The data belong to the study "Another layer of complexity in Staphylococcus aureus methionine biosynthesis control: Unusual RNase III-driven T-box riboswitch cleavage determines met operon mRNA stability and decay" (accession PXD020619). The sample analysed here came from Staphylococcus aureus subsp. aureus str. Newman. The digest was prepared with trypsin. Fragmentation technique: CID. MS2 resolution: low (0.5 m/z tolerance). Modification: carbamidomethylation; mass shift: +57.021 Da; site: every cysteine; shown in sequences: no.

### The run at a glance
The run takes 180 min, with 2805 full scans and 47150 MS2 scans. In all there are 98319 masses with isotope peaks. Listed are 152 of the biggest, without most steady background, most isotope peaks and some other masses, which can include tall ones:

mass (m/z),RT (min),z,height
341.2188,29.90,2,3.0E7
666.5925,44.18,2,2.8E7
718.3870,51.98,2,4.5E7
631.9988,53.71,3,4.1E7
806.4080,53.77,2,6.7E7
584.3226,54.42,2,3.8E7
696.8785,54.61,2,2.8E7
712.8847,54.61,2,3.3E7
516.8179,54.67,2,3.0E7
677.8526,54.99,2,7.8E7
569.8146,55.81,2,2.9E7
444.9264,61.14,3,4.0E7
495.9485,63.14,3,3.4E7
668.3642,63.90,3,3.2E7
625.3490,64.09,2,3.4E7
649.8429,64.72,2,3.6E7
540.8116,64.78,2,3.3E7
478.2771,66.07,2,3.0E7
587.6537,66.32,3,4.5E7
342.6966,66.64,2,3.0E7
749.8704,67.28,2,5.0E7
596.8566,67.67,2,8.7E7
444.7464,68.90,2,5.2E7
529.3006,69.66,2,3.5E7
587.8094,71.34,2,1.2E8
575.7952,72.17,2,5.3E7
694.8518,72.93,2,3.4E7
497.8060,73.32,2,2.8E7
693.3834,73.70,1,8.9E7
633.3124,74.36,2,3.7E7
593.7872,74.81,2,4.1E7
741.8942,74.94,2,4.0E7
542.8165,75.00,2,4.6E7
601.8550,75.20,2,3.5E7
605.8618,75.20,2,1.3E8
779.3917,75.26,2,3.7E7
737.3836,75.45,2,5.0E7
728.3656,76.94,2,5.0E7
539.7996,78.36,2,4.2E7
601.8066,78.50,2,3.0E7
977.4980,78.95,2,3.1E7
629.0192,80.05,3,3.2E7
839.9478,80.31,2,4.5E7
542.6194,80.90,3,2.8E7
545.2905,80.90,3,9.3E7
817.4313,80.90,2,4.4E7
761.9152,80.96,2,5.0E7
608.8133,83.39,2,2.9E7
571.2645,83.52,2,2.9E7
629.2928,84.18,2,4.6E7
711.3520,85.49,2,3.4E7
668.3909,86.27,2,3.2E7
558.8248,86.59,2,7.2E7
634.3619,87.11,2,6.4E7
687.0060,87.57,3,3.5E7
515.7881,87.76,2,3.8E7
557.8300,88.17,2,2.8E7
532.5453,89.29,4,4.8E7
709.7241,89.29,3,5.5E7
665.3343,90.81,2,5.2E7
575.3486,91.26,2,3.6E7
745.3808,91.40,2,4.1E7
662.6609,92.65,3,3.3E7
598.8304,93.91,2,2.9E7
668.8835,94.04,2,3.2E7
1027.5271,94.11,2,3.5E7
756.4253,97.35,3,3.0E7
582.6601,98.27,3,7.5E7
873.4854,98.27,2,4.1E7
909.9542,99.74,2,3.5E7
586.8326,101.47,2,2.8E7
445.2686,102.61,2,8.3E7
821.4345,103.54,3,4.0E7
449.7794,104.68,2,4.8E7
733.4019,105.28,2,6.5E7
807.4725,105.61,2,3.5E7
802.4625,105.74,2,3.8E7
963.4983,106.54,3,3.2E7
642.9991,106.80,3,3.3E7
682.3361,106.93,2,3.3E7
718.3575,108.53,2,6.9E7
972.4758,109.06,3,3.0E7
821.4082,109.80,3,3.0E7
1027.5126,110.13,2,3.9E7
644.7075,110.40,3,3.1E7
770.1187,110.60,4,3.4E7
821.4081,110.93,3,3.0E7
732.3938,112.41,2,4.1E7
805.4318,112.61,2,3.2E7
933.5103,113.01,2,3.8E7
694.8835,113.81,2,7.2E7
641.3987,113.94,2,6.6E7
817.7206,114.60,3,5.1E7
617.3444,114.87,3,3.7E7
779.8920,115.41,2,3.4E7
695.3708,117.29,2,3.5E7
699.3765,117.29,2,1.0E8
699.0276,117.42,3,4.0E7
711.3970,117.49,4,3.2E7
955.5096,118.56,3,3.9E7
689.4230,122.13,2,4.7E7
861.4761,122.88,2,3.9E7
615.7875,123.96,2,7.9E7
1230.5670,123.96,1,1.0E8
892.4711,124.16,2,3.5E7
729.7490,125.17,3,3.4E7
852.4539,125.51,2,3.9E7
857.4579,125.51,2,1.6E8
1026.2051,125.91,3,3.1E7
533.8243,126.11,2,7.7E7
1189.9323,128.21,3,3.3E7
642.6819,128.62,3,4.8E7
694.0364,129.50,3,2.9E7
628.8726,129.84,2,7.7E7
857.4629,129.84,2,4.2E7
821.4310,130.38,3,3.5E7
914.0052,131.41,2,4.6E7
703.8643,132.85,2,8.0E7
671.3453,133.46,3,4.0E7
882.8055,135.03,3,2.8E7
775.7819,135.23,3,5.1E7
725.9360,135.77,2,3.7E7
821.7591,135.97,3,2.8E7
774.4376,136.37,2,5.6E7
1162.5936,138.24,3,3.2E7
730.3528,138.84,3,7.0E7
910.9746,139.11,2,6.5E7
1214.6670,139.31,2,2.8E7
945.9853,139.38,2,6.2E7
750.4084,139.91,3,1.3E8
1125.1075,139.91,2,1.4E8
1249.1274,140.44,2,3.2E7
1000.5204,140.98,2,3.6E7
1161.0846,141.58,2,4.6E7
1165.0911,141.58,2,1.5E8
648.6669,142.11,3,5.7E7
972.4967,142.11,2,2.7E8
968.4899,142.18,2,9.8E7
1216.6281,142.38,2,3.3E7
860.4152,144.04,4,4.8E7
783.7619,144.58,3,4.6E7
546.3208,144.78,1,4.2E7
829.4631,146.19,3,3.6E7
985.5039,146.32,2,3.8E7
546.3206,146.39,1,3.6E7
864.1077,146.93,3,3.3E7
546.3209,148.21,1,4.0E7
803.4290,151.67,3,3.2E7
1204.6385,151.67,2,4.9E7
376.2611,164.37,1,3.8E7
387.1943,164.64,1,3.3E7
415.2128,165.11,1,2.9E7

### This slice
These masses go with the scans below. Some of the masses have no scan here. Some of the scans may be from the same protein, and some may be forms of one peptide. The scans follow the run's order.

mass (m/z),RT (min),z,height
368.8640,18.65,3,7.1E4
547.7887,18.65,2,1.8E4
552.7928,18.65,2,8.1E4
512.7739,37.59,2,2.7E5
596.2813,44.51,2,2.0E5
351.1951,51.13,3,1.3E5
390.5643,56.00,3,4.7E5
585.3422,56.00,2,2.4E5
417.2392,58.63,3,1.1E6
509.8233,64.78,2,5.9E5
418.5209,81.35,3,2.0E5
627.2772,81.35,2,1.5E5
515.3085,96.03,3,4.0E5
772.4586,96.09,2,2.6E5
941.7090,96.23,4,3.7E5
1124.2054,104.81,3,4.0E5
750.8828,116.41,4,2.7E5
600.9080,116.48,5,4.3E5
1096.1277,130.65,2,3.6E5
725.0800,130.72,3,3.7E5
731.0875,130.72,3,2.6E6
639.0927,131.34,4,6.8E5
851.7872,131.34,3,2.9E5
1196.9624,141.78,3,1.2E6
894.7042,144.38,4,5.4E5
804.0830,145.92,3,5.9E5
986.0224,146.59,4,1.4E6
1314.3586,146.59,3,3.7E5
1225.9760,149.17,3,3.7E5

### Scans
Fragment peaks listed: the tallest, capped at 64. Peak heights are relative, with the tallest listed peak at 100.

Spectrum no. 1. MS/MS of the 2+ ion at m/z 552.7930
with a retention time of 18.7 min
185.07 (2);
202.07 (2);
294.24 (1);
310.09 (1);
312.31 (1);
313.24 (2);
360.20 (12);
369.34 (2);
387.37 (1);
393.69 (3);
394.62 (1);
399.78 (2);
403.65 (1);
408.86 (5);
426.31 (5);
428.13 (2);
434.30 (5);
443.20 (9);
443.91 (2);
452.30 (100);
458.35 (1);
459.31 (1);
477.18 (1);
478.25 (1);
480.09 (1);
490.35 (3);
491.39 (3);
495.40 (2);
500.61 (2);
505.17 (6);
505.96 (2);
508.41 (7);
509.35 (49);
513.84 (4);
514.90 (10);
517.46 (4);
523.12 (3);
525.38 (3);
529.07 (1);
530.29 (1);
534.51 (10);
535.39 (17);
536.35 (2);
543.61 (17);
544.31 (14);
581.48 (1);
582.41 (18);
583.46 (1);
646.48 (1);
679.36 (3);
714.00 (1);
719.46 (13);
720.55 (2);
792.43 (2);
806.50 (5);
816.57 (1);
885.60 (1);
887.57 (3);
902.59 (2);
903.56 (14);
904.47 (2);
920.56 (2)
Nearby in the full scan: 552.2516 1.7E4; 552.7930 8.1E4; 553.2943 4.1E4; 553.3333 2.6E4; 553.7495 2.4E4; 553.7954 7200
Best match: SNPSHGVIQR[+10.0083]
Estimated confidence: 99%
Protein: Phage cI-like repressor (NWMN_1921, A0A0H3KDZ7)
Matched peaks: 185.07 b2-NH3; 202.07 b2; 360.20 y6++; 426.31 y3; 443.20 y8-H2O++; 452.30 y8++; 505.17 b5-H2O; 508.41 y4-NH3; 509.35 y9++; 523.12 b5; 525.38 y4; 543.61 p-H2O++; 582.41 y5; 583.46 y5 M+1; 679.36 b7; 719.46 y6; 720.55 y6 M+1; 806.50 y7; 903.56 y8; 904.47 y8 M+1

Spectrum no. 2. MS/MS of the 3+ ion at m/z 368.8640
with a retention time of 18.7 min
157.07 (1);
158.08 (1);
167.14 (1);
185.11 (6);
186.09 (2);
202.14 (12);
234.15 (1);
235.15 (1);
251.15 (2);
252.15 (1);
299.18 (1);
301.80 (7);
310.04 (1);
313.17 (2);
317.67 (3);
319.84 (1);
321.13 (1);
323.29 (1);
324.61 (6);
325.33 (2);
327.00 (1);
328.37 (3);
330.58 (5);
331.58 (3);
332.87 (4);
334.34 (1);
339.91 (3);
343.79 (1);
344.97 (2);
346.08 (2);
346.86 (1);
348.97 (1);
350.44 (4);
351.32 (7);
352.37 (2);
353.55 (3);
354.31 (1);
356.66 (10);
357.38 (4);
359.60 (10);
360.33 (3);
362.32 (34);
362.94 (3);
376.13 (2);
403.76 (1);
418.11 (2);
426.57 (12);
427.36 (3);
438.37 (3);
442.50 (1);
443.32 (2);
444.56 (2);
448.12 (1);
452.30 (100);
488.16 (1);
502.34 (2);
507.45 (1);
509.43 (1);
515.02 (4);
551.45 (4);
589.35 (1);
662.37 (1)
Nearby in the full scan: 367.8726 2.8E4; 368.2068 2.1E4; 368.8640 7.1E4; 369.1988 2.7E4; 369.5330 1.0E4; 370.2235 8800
Same neutral mass as scan 1, in a different charge state and at about the same time. The peaks in common include that scan's b2, y3, y6++ and y8++.
Best match: SNPSHGVIQR[+10.0083]
Estimated confidence: 99%
Protein: Phage cI-like repressor (NWMN_1921, A0A0H3KDZ7)
Matched peaks: 202.14 b2; 360.33 y6++; 426.57 y3; 452.30 y8++

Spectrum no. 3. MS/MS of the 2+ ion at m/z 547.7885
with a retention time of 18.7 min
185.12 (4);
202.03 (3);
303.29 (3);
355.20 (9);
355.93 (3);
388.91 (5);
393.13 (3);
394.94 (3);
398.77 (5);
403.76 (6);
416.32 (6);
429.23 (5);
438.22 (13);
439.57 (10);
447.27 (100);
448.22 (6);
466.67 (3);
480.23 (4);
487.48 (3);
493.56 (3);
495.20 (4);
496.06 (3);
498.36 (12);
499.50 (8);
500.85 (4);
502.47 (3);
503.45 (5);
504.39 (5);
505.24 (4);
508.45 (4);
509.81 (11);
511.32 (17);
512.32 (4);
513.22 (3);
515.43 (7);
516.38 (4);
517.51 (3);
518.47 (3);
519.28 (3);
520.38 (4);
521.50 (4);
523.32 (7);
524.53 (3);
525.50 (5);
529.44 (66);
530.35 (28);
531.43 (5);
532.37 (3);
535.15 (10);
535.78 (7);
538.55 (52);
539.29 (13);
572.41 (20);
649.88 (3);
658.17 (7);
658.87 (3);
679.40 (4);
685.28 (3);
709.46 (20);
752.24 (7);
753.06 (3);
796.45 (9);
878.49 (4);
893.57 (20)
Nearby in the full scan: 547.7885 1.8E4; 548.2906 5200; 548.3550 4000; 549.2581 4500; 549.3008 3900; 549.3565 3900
Compared with scan 2, the neutral mass is about 10.01 Da lighter. Moved by the same mass, divided by the ion's charge: scan 2's y3 to 416.32, y6++ to 355.20, y8++ to 447.27.
Best match: SNPSHGVIQR
Estimated confidence: 99%
Protein: Phage cI-like repressor (NWMN_1921, A0A0H3KDZ7)
Matched peaks: 185.12 b2-NH3; 303.29 y2; 355.20 y6++; 416.32 y3; 447.27 y8++; 498.36 y4-NH3; 515.43 y4; 523.32 b5; 538.55 p-H2O++; 572.41 y5; 679.40 b7; 709.46 y6; 796.45 y7; 893.57 y8

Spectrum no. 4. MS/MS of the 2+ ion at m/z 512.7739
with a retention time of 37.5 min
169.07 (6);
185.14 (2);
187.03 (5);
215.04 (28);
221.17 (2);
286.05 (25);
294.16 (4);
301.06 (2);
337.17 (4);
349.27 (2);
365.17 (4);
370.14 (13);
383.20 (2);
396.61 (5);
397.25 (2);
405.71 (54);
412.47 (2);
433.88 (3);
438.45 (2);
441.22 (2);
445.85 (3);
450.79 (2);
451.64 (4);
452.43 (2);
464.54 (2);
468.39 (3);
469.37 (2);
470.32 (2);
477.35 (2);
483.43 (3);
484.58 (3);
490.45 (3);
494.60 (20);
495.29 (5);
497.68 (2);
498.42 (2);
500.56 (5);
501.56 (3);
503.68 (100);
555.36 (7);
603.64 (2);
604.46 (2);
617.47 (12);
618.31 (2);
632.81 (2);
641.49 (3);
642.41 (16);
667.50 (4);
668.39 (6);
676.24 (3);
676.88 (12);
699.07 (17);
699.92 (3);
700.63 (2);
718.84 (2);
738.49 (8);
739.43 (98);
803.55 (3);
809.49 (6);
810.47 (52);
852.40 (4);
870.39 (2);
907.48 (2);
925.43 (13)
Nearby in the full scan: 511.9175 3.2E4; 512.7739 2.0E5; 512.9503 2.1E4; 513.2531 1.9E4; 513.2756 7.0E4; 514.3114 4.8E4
Best match: VDAPSGTLEK[+8.0142]
Estimated confidence: 99%
Protein: 4-hydroxy-tetrahydrodipicolinate reductase (dapB, A6QGU7)
Matched peaks: 187.03 a2; 215.04 b2; 286.05 b3; 365.17 b4-H2O; 370.14 y7++; 383.20 b4; 397.25 y3; 405.71 y8++; 470.32 b5; 503.68 p-H2O++; 555.36 y5; 642.41 y6; 739.43 y7; 810.47 y8; 852.40 b9-H2O; 870.39 b9; 907.48 y9-H2O; 925.43 y9

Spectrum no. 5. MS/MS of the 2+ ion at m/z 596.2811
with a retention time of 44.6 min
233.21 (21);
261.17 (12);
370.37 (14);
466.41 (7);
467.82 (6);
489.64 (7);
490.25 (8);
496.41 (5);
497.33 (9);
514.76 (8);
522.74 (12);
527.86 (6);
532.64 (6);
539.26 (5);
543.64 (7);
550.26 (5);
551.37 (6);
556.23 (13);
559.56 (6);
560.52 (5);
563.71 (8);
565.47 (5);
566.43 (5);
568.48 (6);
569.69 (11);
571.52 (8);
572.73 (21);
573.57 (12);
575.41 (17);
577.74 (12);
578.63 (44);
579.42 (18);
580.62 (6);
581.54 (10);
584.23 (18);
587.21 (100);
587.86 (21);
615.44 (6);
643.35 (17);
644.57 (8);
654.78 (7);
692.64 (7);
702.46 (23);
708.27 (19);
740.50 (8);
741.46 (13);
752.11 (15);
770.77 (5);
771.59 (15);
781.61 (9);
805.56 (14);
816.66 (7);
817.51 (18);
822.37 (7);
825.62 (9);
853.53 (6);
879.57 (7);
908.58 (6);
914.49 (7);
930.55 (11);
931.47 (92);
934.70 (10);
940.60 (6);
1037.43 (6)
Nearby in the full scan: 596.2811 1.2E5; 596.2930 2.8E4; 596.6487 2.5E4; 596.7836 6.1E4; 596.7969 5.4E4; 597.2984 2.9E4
Best match: FLNDSNMSQK[+8.0142]
Estimated confidence: 99%
Protein: Phage cI-like repressor (NWMN_1921, A0A0H3KDZ7)
Matched peaks: 233.21 a2; 261.17 b2; 370.37 y3; 466.41 y8++; 490.25 b4; 587.21 p-H2O++; 615.44 y5; 702.46 y6; 817.51 y7; 822.37 b7; 914.49 y8-NH3; 931.47 y8; 1037.43 b9

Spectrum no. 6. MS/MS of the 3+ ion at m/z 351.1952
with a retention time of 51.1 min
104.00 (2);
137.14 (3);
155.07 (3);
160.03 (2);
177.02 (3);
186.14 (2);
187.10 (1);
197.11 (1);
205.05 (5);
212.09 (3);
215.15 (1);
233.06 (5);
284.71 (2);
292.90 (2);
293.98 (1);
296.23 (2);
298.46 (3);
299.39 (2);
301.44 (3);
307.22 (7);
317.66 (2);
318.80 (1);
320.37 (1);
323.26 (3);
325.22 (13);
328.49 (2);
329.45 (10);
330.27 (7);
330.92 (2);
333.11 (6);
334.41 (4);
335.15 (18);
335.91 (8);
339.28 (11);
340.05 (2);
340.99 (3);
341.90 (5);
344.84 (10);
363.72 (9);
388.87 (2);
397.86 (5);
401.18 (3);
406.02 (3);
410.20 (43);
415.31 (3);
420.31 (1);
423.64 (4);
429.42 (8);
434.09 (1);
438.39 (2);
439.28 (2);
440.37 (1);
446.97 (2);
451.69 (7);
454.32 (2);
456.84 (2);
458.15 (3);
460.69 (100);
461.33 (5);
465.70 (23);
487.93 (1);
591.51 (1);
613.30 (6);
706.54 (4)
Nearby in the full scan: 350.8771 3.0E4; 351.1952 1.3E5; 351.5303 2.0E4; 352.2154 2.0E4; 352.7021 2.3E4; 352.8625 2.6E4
Best match: MTIDHVSIK[+8.0142]
Estimated confidence: 99%
Protein: NAD kinase (nadK, A6QFL7)
Matched peaks: 233.06 b2; 344.84 y6-H2O++; 410.20 y7++; 454.32 y4; 460.69 y8++; 461.33 b4; 706.54 y6

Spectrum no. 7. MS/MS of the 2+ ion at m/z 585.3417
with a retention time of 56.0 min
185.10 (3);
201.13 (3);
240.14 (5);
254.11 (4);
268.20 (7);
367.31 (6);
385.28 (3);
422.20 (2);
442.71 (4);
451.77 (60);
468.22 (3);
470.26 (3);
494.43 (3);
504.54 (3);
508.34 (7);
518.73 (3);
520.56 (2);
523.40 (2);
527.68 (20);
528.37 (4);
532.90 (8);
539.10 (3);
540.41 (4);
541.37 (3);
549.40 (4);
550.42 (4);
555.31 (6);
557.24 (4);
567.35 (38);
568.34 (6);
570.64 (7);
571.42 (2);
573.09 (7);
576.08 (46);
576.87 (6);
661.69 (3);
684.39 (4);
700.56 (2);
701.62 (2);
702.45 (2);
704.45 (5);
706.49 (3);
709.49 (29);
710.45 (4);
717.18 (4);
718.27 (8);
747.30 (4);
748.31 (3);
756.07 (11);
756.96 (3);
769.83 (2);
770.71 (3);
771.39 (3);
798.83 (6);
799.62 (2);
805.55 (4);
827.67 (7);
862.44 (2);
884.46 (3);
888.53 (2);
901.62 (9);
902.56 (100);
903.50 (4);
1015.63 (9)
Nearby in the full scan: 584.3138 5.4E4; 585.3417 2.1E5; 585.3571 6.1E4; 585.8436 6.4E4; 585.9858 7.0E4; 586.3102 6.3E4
Best match: GPIPTHDLALK[+8.0142]
Estimated confidence: 99%
Protein: Phage cI-like repressor (NWMN_1921, A0A0H3KDZ7)
Matched peaks: 240.14 a3; 451.77 y8++ or b9++; 549.40 y5-H2O; 567.35 y5; 568.34 y5 M+1; 576.08 p-H2O++; 704.45 y6; 805.55 y7; 902.56 y8; 903.50 y8 M+1; 1015.63 y9 or b10

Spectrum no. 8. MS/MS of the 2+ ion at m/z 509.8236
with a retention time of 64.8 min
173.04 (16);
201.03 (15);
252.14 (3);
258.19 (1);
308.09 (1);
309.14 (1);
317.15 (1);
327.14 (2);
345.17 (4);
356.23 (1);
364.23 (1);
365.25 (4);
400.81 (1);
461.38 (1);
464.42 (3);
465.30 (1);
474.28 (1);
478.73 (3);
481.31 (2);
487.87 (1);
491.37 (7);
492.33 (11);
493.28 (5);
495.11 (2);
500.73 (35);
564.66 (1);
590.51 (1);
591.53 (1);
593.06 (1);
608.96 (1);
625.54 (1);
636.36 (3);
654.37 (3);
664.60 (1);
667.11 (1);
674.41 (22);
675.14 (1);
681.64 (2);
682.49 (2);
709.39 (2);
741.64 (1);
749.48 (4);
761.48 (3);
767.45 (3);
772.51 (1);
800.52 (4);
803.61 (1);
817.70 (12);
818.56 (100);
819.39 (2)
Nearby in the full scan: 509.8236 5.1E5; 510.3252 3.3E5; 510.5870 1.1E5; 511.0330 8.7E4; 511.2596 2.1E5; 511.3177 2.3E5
Best match: TVGSPLVLPK[+8.0142]
Estimated confidence: 99%
Protein: NAD kinase (nadK, A6QFL7)
Matched peaks: 173.04 a2; 201.03 b2; 252.14 y2; 327.14 b4-H2O; 345.17 b4; 365.25 y3; 464.42 y4; 465.30 y4 M+1; 500.73 p-H2O++; 636.36 b7-H2O; 654.37 b7; 674.41 y6; 749.48 b8-H2O; 761.48 y7; 767.45 b8; 800.52 y8-H2O; 818.56 y8; 819.39 y8 M+1

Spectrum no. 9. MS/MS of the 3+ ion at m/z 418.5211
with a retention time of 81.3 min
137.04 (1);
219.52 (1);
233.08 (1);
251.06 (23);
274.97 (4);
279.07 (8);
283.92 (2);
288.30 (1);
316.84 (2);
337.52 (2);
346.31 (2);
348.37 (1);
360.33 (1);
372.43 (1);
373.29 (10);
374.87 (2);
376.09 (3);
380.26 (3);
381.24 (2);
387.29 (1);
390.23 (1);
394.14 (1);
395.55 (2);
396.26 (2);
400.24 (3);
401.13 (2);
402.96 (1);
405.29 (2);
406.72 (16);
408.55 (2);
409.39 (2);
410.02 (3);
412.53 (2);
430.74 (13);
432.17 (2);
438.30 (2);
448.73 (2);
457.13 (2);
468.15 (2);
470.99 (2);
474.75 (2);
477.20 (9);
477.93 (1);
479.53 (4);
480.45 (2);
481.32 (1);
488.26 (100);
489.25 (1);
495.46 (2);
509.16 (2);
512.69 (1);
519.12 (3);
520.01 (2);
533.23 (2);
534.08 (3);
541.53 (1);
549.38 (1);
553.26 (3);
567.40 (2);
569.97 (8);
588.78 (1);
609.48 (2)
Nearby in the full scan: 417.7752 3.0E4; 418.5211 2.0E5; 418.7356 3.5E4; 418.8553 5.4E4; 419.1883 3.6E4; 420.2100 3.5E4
Best match: DYDDLHFYR[+10.0083]
Estimated confidence: 99%
Protein: Phage cI-like repressor (NWMN_1921, A0A0H3KDZ7)
Matched peaks: 251.06 a2; 279.07 b2; 316.84 y4++; 373.29 y5++; 376.09 b3-H2O; 430.74 y6++; 477.20 y3-H2O; 488.26 y7++; 569.97 y8++

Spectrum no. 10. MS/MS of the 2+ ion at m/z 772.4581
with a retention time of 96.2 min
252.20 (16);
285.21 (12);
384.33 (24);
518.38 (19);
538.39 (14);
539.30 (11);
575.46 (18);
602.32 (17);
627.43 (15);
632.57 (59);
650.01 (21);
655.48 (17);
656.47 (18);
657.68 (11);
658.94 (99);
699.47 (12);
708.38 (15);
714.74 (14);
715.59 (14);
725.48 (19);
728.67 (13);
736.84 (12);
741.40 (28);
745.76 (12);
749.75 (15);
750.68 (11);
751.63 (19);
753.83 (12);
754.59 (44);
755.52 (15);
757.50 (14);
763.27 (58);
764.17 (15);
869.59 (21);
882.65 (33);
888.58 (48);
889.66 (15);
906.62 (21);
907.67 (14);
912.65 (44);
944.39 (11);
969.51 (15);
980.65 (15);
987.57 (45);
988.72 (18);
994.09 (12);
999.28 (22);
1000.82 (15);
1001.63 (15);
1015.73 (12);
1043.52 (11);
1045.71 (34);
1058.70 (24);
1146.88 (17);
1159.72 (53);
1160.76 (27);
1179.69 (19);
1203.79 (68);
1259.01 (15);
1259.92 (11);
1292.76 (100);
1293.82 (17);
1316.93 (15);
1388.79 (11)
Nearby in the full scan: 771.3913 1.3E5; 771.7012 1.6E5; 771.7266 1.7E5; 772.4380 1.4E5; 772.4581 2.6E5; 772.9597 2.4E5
Best match: NLLGTYLHGPILPK[+8.0142]
Estimated confidence: 99%
Protein: Lipid II isoglutaminyl synthase (glutamine-hydrolyzing) subunit GatD (gatD, A0A0H3JN63)
Matched peaks: 252.20 y2; 575.46 y5; 632.57 y6; 658.94 y12++; 715.59 y13++; 757.50 b7-H2O; 763.27 p-H2O++; 882.65 y8; 912.65 b8; 969.51 b9; 1045.71 y9; 1146.88 y10; 1179.69 b11; 1203.79 y11; 1292.76 b12; 1293.82 b12 M+1; 1316.93 y12

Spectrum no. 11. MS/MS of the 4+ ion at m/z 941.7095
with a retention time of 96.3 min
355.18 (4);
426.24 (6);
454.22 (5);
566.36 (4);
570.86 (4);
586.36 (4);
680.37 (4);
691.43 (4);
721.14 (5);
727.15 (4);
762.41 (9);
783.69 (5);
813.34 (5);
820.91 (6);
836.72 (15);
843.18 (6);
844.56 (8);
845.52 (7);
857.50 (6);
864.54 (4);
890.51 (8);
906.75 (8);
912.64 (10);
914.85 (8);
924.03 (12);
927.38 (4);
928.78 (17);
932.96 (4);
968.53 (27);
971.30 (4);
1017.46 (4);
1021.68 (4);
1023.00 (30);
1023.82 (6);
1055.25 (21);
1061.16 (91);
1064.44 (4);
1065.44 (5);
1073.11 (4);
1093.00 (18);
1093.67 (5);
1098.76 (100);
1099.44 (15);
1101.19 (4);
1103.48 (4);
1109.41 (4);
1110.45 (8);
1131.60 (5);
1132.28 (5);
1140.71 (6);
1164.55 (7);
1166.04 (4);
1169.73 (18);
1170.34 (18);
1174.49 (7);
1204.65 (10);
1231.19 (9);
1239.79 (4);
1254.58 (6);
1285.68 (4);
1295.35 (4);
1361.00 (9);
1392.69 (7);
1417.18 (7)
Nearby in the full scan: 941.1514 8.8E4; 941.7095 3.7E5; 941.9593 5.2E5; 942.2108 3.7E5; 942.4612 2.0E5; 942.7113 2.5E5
Best match: QENVLNYANEQLEEQNSK[+8.0142]GDNVVDINSYK[+8.0142]QEK[+8.0142]
Estimated confidence: 99%
Protein: Phage cI-like repressor (NWMN_1921, A0A0H3KDZ7)
Matched peaks: 355.18 b3-NH3; 454.22 b4-NH3; 566.36 b5-H2O; 680.37 b6-H2O; 906.75 y23+++; 912.64 y7; 968.53 y25+++; 1023.00 y26+++; 1061.16 y27+++; 1099.44 b19++; 1140.71 y9; 1169.73 y30+++; 1174.49 y20++; 1204.65 b21-H2O++; 1231.19 y21++; 1239.79 y10; 1285.68 b11-H2O; 1295.35 y22++; 1361.00 b24-H2O++

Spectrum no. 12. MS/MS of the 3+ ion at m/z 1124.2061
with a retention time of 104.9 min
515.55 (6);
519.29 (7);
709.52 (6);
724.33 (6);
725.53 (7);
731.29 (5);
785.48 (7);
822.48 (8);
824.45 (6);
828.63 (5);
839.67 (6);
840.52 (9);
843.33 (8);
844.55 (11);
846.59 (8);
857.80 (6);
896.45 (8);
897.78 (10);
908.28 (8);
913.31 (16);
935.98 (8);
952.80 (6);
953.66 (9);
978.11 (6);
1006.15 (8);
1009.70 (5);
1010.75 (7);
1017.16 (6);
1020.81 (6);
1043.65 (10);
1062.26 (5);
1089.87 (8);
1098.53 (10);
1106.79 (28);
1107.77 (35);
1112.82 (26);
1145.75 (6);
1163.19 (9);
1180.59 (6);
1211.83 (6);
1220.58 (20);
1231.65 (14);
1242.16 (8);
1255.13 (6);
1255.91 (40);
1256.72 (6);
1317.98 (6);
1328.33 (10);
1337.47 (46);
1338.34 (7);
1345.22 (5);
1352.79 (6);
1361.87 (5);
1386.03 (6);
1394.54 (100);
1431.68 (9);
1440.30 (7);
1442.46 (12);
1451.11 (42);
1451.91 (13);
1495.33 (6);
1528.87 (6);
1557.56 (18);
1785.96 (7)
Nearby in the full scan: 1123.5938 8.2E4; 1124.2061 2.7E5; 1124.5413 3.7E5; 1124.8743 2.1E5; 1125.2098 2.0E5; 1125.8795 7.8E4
Against scan 11, this peptide measures about 393.21 Da lighter. Shifted by that mass, divided by the ion's charge: that scan's y7 to 519.29 (y4 here), y10 to 846.59 (y7 here), y20++ to 978.11 (y17++ here), y22++ to 1098.53 (y19++ here).
Best match: QENVLNYANEQLEEQNSK[+8.0142]GDNVVDINSYK[+8.0142]
Estimated confidence: 90%
Protein: Phage cI-like repressor (NWMN_1921, A0A0H3KDZ7)
Matched peaks: 519.29 y4; 843.33 b7-H2O; 846.59 y7; 913.31 y16++; 978.11 y17++; 1098.53 y19++; 1163.19 y20++; 1220.58 y21++; 1231.65 y11; 1255.91 y22++; 1328.33 y23-H2O++; 1337.47 y23++; 1394.54 y24++; 1451.11 y25++; 1557.56 y27++

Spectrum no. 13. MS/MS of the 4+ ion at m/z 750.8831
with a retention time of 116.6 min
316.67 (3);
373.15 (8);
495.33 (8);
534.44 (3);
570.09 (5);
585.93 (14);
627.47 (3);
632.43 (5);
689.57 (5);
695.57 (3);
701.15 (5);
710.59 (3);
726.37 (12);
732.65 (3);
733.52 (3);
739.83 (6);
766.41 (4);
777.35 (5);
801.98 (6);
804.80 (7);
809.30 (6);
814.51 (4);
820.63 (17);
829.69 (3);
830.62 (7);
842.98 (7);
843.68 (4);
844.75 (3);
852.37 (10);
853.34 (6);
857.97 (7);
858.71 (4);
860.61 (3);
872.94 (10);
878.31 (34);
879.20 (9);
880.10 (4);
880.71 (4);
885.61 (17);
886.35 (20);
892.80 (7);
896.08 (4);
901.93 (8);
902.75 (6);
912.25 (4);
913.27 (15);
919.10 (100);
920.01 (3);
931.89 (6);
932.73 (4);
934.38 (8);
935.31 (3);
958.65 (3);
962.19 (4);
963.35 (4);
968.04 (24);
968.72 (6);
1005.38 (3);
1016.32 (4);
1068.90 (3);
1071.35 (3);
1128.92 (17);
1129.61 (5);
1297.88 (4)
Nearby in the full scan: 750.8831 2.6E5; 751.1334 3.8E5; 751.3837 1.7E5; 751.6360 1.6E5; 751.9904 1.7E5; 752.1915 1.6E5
Best match: VFVEDDR[+10.0083]LTLVSLNK[+8.0142]DYDDLHFYR[+10.0083]
Estimated confidence: 99%
Protein: Phage cI-like repressor (NWMN_1921, A0A0H3KDZ7)
Matched peaks: 495.33 y3; 632.43 y4; 852.37 y13++; 860.61 y6; 885.61 b22+++ or y21+++; 901.93 y14++; 919.10 y22+++; 968.04 y23+++; 1128.92 b19++; 1297.88 b11

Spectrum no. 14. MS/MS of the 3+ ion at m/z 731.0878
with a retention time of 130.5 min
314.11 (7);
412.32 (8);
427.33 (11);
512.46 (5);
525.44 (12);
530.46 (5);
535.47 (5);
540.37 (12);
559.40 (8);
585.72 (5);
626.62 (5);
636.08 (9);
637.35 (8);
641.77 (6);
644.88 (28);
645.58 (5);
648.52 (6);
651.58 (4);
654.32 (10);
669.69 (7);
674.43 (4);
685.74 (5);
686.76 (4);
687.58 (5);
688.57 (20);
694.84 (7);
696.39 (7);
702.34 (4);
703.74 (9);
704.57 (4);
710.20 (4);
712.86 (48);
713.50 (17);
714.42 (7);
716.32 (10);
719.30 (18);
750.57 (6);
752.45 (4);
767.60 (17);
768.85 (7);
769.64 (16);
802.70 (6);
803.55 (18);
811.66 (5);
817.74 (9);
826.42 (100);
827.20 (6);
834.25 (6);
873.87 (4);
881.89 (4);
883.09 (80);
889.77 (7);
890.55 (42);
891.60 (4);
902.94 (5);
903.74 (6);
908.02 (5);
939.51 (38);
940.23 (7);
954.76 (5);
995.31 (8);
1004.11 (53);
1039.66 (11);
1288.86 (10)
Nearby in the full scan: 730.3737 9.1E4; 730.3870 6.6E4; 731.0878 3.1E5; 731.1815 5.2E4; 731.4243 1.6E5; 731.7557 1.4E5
Best match: LAELINIK[+8.0142]PSTLSDYLNLR[+10.0083]
Estimated confidence: 99%
Protein: Phage cI-like repressor (NWMN_1921, A0A0H3KDZ7)
Matched peaks: 314.11 b3; 412.32 y3; 427.33 b4; 512.46 a5; 525.44 y4; 540.37 b5; 636.08 y11-H2O++; 644.88 y11++; 651.58 b12++; 654.32 b6; 688.57 y5; 712.86 y12++; 750.57 b7-NH3; 752.45 b14++; 767.60 b7; 769.64 y13++; 803.55 y6; 817.74 y14-H2O++; 826.42 y14++; 834.25 b15++; 883.09 y15++; 890.55 y7; 891.60 y7 M+1; 903.74 b8; 939.51 y16++; 995.31 b18-H2O++ or y17-H2O++; 1004.11 y17++ or b18++; 1039.66 y18++; 1288.86 y11

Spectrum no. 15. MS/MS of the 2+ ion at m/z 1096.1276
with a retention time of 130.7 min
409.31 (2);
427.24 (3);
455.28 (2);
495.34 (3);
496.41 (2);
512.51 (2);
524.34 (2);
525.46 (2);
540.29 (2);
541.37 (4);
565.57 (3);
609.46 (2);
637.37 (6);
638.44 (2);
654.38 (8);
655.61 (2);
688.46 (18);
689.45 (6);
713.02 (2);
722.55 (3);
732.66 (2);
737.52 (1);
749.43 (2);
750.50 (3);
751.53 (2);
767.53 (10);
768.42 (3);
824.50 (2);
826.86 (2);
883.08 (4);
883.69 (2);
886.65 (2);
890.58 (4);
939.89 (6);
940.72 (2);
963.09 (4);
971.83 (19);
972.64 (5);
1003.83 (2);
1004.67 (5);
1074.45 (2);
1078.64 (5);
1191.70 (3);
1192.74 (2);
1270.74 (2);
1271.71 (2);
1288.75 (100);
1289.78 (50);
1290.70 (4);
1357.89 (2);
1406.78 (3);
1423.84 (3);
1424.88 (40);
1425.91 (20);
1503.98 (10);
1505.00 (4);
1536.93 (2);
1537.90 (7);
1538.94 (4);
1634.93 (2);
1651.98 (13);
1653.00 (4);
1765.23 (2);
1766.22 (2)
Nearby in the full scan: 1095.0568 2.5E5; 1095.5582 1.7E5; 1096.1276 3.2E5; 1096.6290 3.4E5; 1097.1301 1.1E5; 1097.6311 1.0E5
Same neutral mass as scan 14, at another charge and at about the same time. Shared peaks include that scan's b4, b5, b6, b7, y5, y7, y11 and y15++.
Best match: LAELINIK[+8.0142]PSTLSDYLNLR[+10.0083]
Estimated confidence: 99%
Protein: Phage cI-like repressor (NWMN_1921, A0A0H3KDZ7)
Matched peaks: 409.31 b4-H2O; 427.24 b4; 540.29 b5; 637.37 b6-NH3; 638.44 b6-NH3 M+1; 654.38 b6; 688.46 y5; 689.45 y5 M+1; 749.43 b7-H2O; 750.50 b7-NH3; 751.53 b7-NH3 M+1; 767.53 b7; 768.42 b7 M+1; 883.08 y15++; 886.65 b8-NH3; 890.58 y7; 1191.70 y10; 1192.74 y10 M+1; 1270.74 y11-H2O; 1288.75 y11; 1289.78 y11 M+1; 1406.78 y12-H2O; 1424.88 y12; 1425.91 y12 M+1; 1503.98 b14; 1505.00 b14 M+1; 1537.90 y13; 1538.94 y13 M+1; 1634.93 y14-NH3; 1651.98 y14; 1653.00 y14 M+1

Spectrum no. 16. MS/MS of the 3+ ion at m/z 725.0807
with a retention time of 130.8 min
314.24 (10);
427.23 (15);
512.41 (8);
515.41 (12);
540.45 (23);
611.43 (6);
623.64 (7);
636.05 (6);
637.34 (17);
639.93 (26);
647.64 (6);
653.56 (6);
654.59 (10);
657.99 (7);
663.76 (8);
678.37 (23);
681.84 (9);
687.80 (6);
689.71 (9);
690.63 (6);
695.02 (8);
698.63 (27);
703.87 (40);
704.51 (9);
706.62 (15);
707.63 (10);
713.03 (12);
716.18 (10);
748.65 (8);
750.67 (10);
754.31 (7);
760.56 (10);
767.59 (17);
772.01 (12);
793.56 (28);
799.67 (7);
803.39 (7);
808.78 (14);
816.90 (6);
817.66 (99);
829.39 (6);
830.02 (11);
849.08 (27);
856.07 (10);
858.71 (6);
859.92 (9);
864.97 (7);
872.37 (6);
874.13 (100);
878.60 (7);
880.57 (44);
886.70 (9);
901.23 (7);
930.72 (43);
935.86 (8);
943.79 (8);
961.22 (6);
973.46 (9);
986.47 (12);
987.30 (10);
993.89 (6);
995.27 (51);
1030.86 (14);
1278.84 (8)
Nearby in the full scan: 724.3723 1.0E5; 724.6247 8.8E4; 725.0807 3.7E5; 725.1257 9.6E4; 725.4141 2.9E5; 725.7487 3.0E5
Against scan 15, this peptide measures about 18.02 Da lighter. The peaks in common include that scan's b4, b6 and b7. Moved by the same mass, divided by the ion's charge: that scan's y15++ to 874.13.
Best match: LAELINIKPSTLSDYLNLR
Estimated confidence: 99%
Protein: Phage cI-like repressor (NWMN_1921, A0A0H3KDZ7)
Matched peaks: 314.24 b3; 427.23 b4; 512.41 a5; 515.41 y4; 540.45 b5 or b10++; 639.93 y11++; 647.64 b12++; 654.59 b6; 678.37 y5; 695.02 y12-H2O++; 703.87 y12++; 748.65 b14++; 760.56 y13++; 767.59 b7; 793.56 y6; 817.66 y14++; 830.02 b15++; 874.13 y15++; 878.60 b8-NH3; 880.57 y7; 886.70 b16++; 930.72 y16++; 943.79 b17++; 995.27 y17++; 1030.86 y18++; 1278.84 y11

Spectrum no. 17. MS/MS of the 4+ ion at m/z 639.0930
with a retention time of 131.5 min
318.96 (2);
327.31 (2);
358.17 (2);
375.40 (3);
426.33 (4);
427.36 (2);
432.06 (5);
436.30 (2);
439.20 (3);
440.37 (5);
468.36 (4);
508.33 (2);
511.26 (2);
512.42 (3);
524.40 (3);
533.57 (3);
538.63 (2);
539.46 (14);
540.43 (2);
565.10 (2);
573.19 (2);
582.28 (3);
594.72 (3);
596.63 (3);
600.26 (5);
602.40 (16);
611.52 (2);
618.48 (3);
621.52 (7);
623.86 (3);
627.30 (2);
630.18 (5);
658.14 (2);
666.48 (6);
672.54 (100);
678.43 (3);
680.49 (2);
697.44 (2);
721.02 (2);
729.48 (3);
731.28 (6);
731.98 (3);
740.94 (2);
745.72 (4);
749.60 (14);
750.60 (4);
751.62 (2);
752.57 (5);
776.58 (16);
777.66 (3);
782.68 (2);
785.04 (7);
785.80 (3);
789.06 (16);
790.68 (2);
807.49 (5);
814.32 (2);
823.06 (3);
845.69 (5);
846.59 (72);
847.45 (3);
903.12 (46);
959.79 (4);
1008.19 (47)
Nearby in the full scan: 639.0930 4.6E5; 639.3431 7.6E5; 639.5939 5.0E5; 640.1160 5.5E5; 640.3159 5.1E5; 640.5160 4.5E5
Best match: ILAAAVPLLDDFDIELTEAHHNK[+8.0142]
Estimated confidence: 99%
Protein: 4-hydroxy-tetrahydrodipicolinate reductase (dapB, A6QGU7)
Matched peaks: 440.37 b5; 539.46 b6; 540.43 b6 M+1; 602.40 y15+++; 618.48 b7-H2O; 672.54 y17+++; 749.60 b8; 750.60 b8 M+1; 776.58 y21+++; 789.06 y13++; 846.59 y14++; 903.12 y15++; 1008.19 y17++

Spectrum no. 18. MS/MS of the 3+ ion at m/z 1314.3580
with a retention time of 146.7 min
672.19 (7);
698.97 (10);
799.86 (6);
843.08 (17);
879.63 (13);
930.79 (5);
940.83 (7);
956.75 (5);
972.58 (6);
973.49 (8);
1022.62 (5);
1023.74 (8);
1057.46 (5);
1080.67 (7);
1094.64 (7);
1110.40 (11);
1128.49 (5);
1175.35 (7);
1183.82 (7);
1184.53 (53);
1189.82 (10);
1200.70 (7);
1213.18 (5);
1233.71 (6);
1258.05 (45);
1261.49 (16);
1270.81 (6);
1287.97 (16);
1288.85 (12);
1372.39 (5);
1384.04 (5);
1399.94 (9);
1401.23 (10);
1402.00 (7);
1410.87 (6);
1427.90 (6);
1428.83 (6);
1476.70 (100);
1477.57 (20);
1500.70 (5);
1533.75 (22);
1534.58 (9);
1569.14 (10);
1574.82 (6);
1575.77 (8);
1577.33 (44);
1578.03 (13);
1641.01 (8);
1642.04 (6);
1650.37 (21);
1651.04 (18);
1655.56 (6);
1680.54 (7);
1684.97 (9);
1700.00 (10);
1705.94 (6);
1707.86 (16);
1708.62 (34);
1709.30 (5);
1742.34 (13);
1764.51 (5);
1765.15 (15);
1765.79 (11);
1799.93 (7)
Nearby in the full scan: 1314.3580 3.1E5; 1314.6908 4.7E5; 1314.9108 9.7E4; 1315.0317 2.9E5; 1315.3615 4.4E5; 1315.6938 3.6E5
Best match: GADVAIDFSNPNLLFPLLDEDFHLPLVVATTGEK[+8.0142]EK[+8.0142]
Estimated confidence: 90%
Protein: 4-hydroxy-tetrahydrodipicolinate reductase (dapB, A6QGU7)
Matched peaks: 843.08 y15++; 879.63 y8; 940.83 b18-H2O++; 972.58 b10-H2O; 973.49 b10-NH3; 1175.35 y21-H2O++; 1184.53 y21++; 1200.70 y32+++; 1233.71 y33+++; 1258.05 y22++; 1270.81 y12-NH3; 1287.97 y12; 1288.85 y12 M+1; 1384.04 y13-NH3; 1399.94 a14; 1401.23 y13; 1410.87 b14-NH3; 1476.70 y26++; 1533.75 y27++; 1574.82 b15; 1577.33 y28++; 1650.37 y29++; 1684.97 y15; 1707.86 y30++; 1764.51 y31++

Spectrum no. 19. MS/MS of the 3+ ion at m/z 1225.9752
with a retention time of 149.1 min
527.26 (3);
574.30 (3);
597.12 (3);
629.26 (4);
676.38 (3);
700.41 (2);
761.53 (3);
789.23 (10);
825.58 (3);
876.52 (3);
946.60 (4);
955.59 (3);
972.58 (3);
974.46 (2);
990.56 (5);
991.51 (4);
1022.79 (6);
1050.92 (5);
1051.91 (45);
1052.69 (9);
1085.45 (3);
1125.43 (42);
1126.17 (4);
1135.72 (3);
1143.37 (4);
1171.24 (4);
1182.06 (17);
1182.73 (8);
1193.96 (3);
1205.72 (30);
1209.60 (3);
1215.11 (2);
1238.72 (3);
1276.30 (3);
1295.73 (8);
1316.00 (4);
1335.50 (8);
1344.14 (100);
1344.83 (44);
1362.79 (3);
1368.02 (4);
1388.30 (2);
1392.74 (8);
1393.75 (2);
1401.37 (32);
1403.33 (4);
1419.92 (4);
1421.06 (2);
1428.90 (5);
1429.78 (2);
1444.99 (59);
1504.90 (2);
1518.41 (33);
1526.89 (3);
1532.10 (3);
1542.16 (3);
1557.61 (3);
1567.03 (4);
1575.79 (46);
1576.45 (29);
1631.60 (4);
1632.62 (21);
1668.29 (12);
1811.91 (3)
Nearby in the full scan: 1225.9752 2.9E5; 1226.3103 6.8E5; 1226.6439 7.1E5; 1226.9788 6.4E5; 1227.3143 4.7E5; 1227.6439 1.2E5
Compared with scan 18, this peptide measures about 265.15 Da lighter. Shifted by that mass, divided by the ion's charge: scan 18's y12 to 1022.79 (y10 here), y13 to 1135.72 (y11 here), y15 to 1419.92 (y13 here), y21++ to 1051.91 (y19++ here), y22++ to 1125.43 (y20++ here).
Best match: GADVAIDFSNPNLLFPLLDEDFHLPLVVATTGEK[+8.0142]
Estimated confidence: 90%
Protein: 4-hydroxy-tetrahydrodipicolinate reductase (dapB, A6QGU7)
Matched peaks: 527.26 b6; 789.23 b8; 876.52 b9; 946.60 y17++; 972.58 b10-H2O; 990.56 b10; 991.51 b10 M+1; 1022.79 y10; 1051.91 y19++; 1125.43 y20++; 1135.72 y11; 1182.06 y21++; 1344.14 y24++; 1419.92 y13; 1421.06 y13 M+1; 1532.10 b28++; 1575.79 y28++; 1668.29 b31++

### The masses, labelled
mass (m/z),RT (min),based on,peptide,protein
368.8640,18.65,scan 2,SNPSHGVIQR[+10.0083],Phage cI-like repressor (A0A0H3KDZ7)
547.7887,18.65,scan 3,SNPSHGVIQR,Phage cI-like repressor (A0A0H3KDZ7)
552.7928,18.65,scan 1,SNPSHGVIQR[+10.0083],Phage cI-like repressor (A0A0H3KDZ7)
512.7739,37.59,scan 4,VDAPSGTLEK[+8.0142],dapB
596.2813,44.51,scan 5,FLNDSNMSQK[+8.0142],Phage cI-like repressor (A0A0H3KDZ7)
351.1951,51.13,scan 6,MTIDHVSIK[+8.0142],nadK
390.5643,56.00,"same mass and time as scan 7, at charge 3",GPIPTHDLALK[+8.0142],Phage cI-like repressor (A0A0H3KDZ7)
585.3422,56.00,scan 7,GPIPTHDLALK[+8.0142],Phage cI-like repressor (A0A0H3KDZ7)
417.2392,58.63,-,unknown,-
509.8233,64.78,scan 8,TVGSPLVLPK[+8.0142],nadK
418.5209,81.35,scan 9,DYDDLHFYR[+10.0083],Phage cI-like repressor (A0A0H3KDZ7)
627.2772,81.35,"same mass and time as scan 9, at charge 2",DYDDLHFYR[+10.0083],Phage cI-like repressor (A0A0H3KDZ7)
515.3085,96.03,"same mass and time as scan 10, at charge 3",NLLGTYLHGPILPK[+8.0142],gatD
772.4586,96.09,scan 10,NLLGTYLHGPILPK[+8.0142],gatD
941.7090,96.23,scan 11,QENVLNYANEQLEEQNSK[+8.0142]GDNVVDINSYK[+8.0142]QEK[+8.0142],Phage cI-like repressor (A0A0H3KDZ7)
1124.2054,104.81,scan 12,QENVLNYANEQLEEQNSK[+8.0142]GDNVVDINSYK[+8.0142],Phage cI-like repressor (A0A0H3KDZ7)
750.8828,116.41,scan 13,VFVEDDR[+10.0083]LTLVSLNK[+8.0142]DYDDLHFYR[+10.0083],Phage cI-like repressor (A0A0H3KDZ7)
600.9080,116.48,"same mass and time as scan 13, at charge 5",VFVEDDR[+10.0083]LTLVSLNK[+8.0142]DYDDLHFYR[+10.0083],Phage cI-like repressor (A0A0H3KDZ7)
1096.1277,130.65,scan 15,LAELINIK[+8.0142]PSTLSDYLNLR[+10.0083],Phage cI-like repressor (A0A0H3KDZ7)
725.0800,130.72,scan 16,LAELINIKPSTLSDYLNLR,Phage cI-like repressor (A0A0H3KDZ7)
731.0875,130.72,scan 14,LAELINIK[+8.0142]PSTLSDYLNLR[+10.0083],Phage cI-like repressor (A0A0H3KDZ7)
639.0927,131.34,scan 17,ILAAAVPLLDDFDIELTEAHHNK[+8.0142],dapB
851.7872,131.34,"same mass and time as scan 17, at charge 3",ILAAAVPLLDDFDIELTEAHHNK[+8.0142],dapB
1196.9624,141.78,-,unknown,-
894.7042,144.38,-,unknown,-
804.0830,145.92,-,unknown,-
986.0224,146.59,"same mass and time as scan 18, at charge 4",GADVAIDFSNPNLLFPLLDEDFHLPLVVATTGEK[+8.0142]EK[+8.0142],dapB
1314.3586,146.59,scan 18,GADVAIDFSNPNLLFPLLDEDFHLPLVVATTGEK[+8.0142]EK[+8.0142],dapB
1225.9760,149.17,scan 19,GADVAIDFSNPNLLFPLLDEDFHLPLVVATTGEK[+8.0142],dapB

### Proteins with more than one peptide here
- Scans 1, 2, 3, 5, 7, 9, 11, 12, 13, 14, 15 and 16: 8 peptides of Phage cI-like repressor (NWMN_1921, A0A0H3KDZ7). These scans cover residues 16-25, 27-55, 89-120, 149-159 and 202-225 of its 237 residues.
- Scans 4, 17, 18 and 19: 4 peptides of 4-hydroxy-tetrahydrodipicolinate reductase (dapB, A6QGU7). These scans cover residues 51-86, 116-138 and 140-149 of its 240 residues.
- Scans 6 and 8: 2 peptides of NAD kinase (nadK, A6QFL7). These scans cover residues 195-204 and 220-228 of its 269 residues.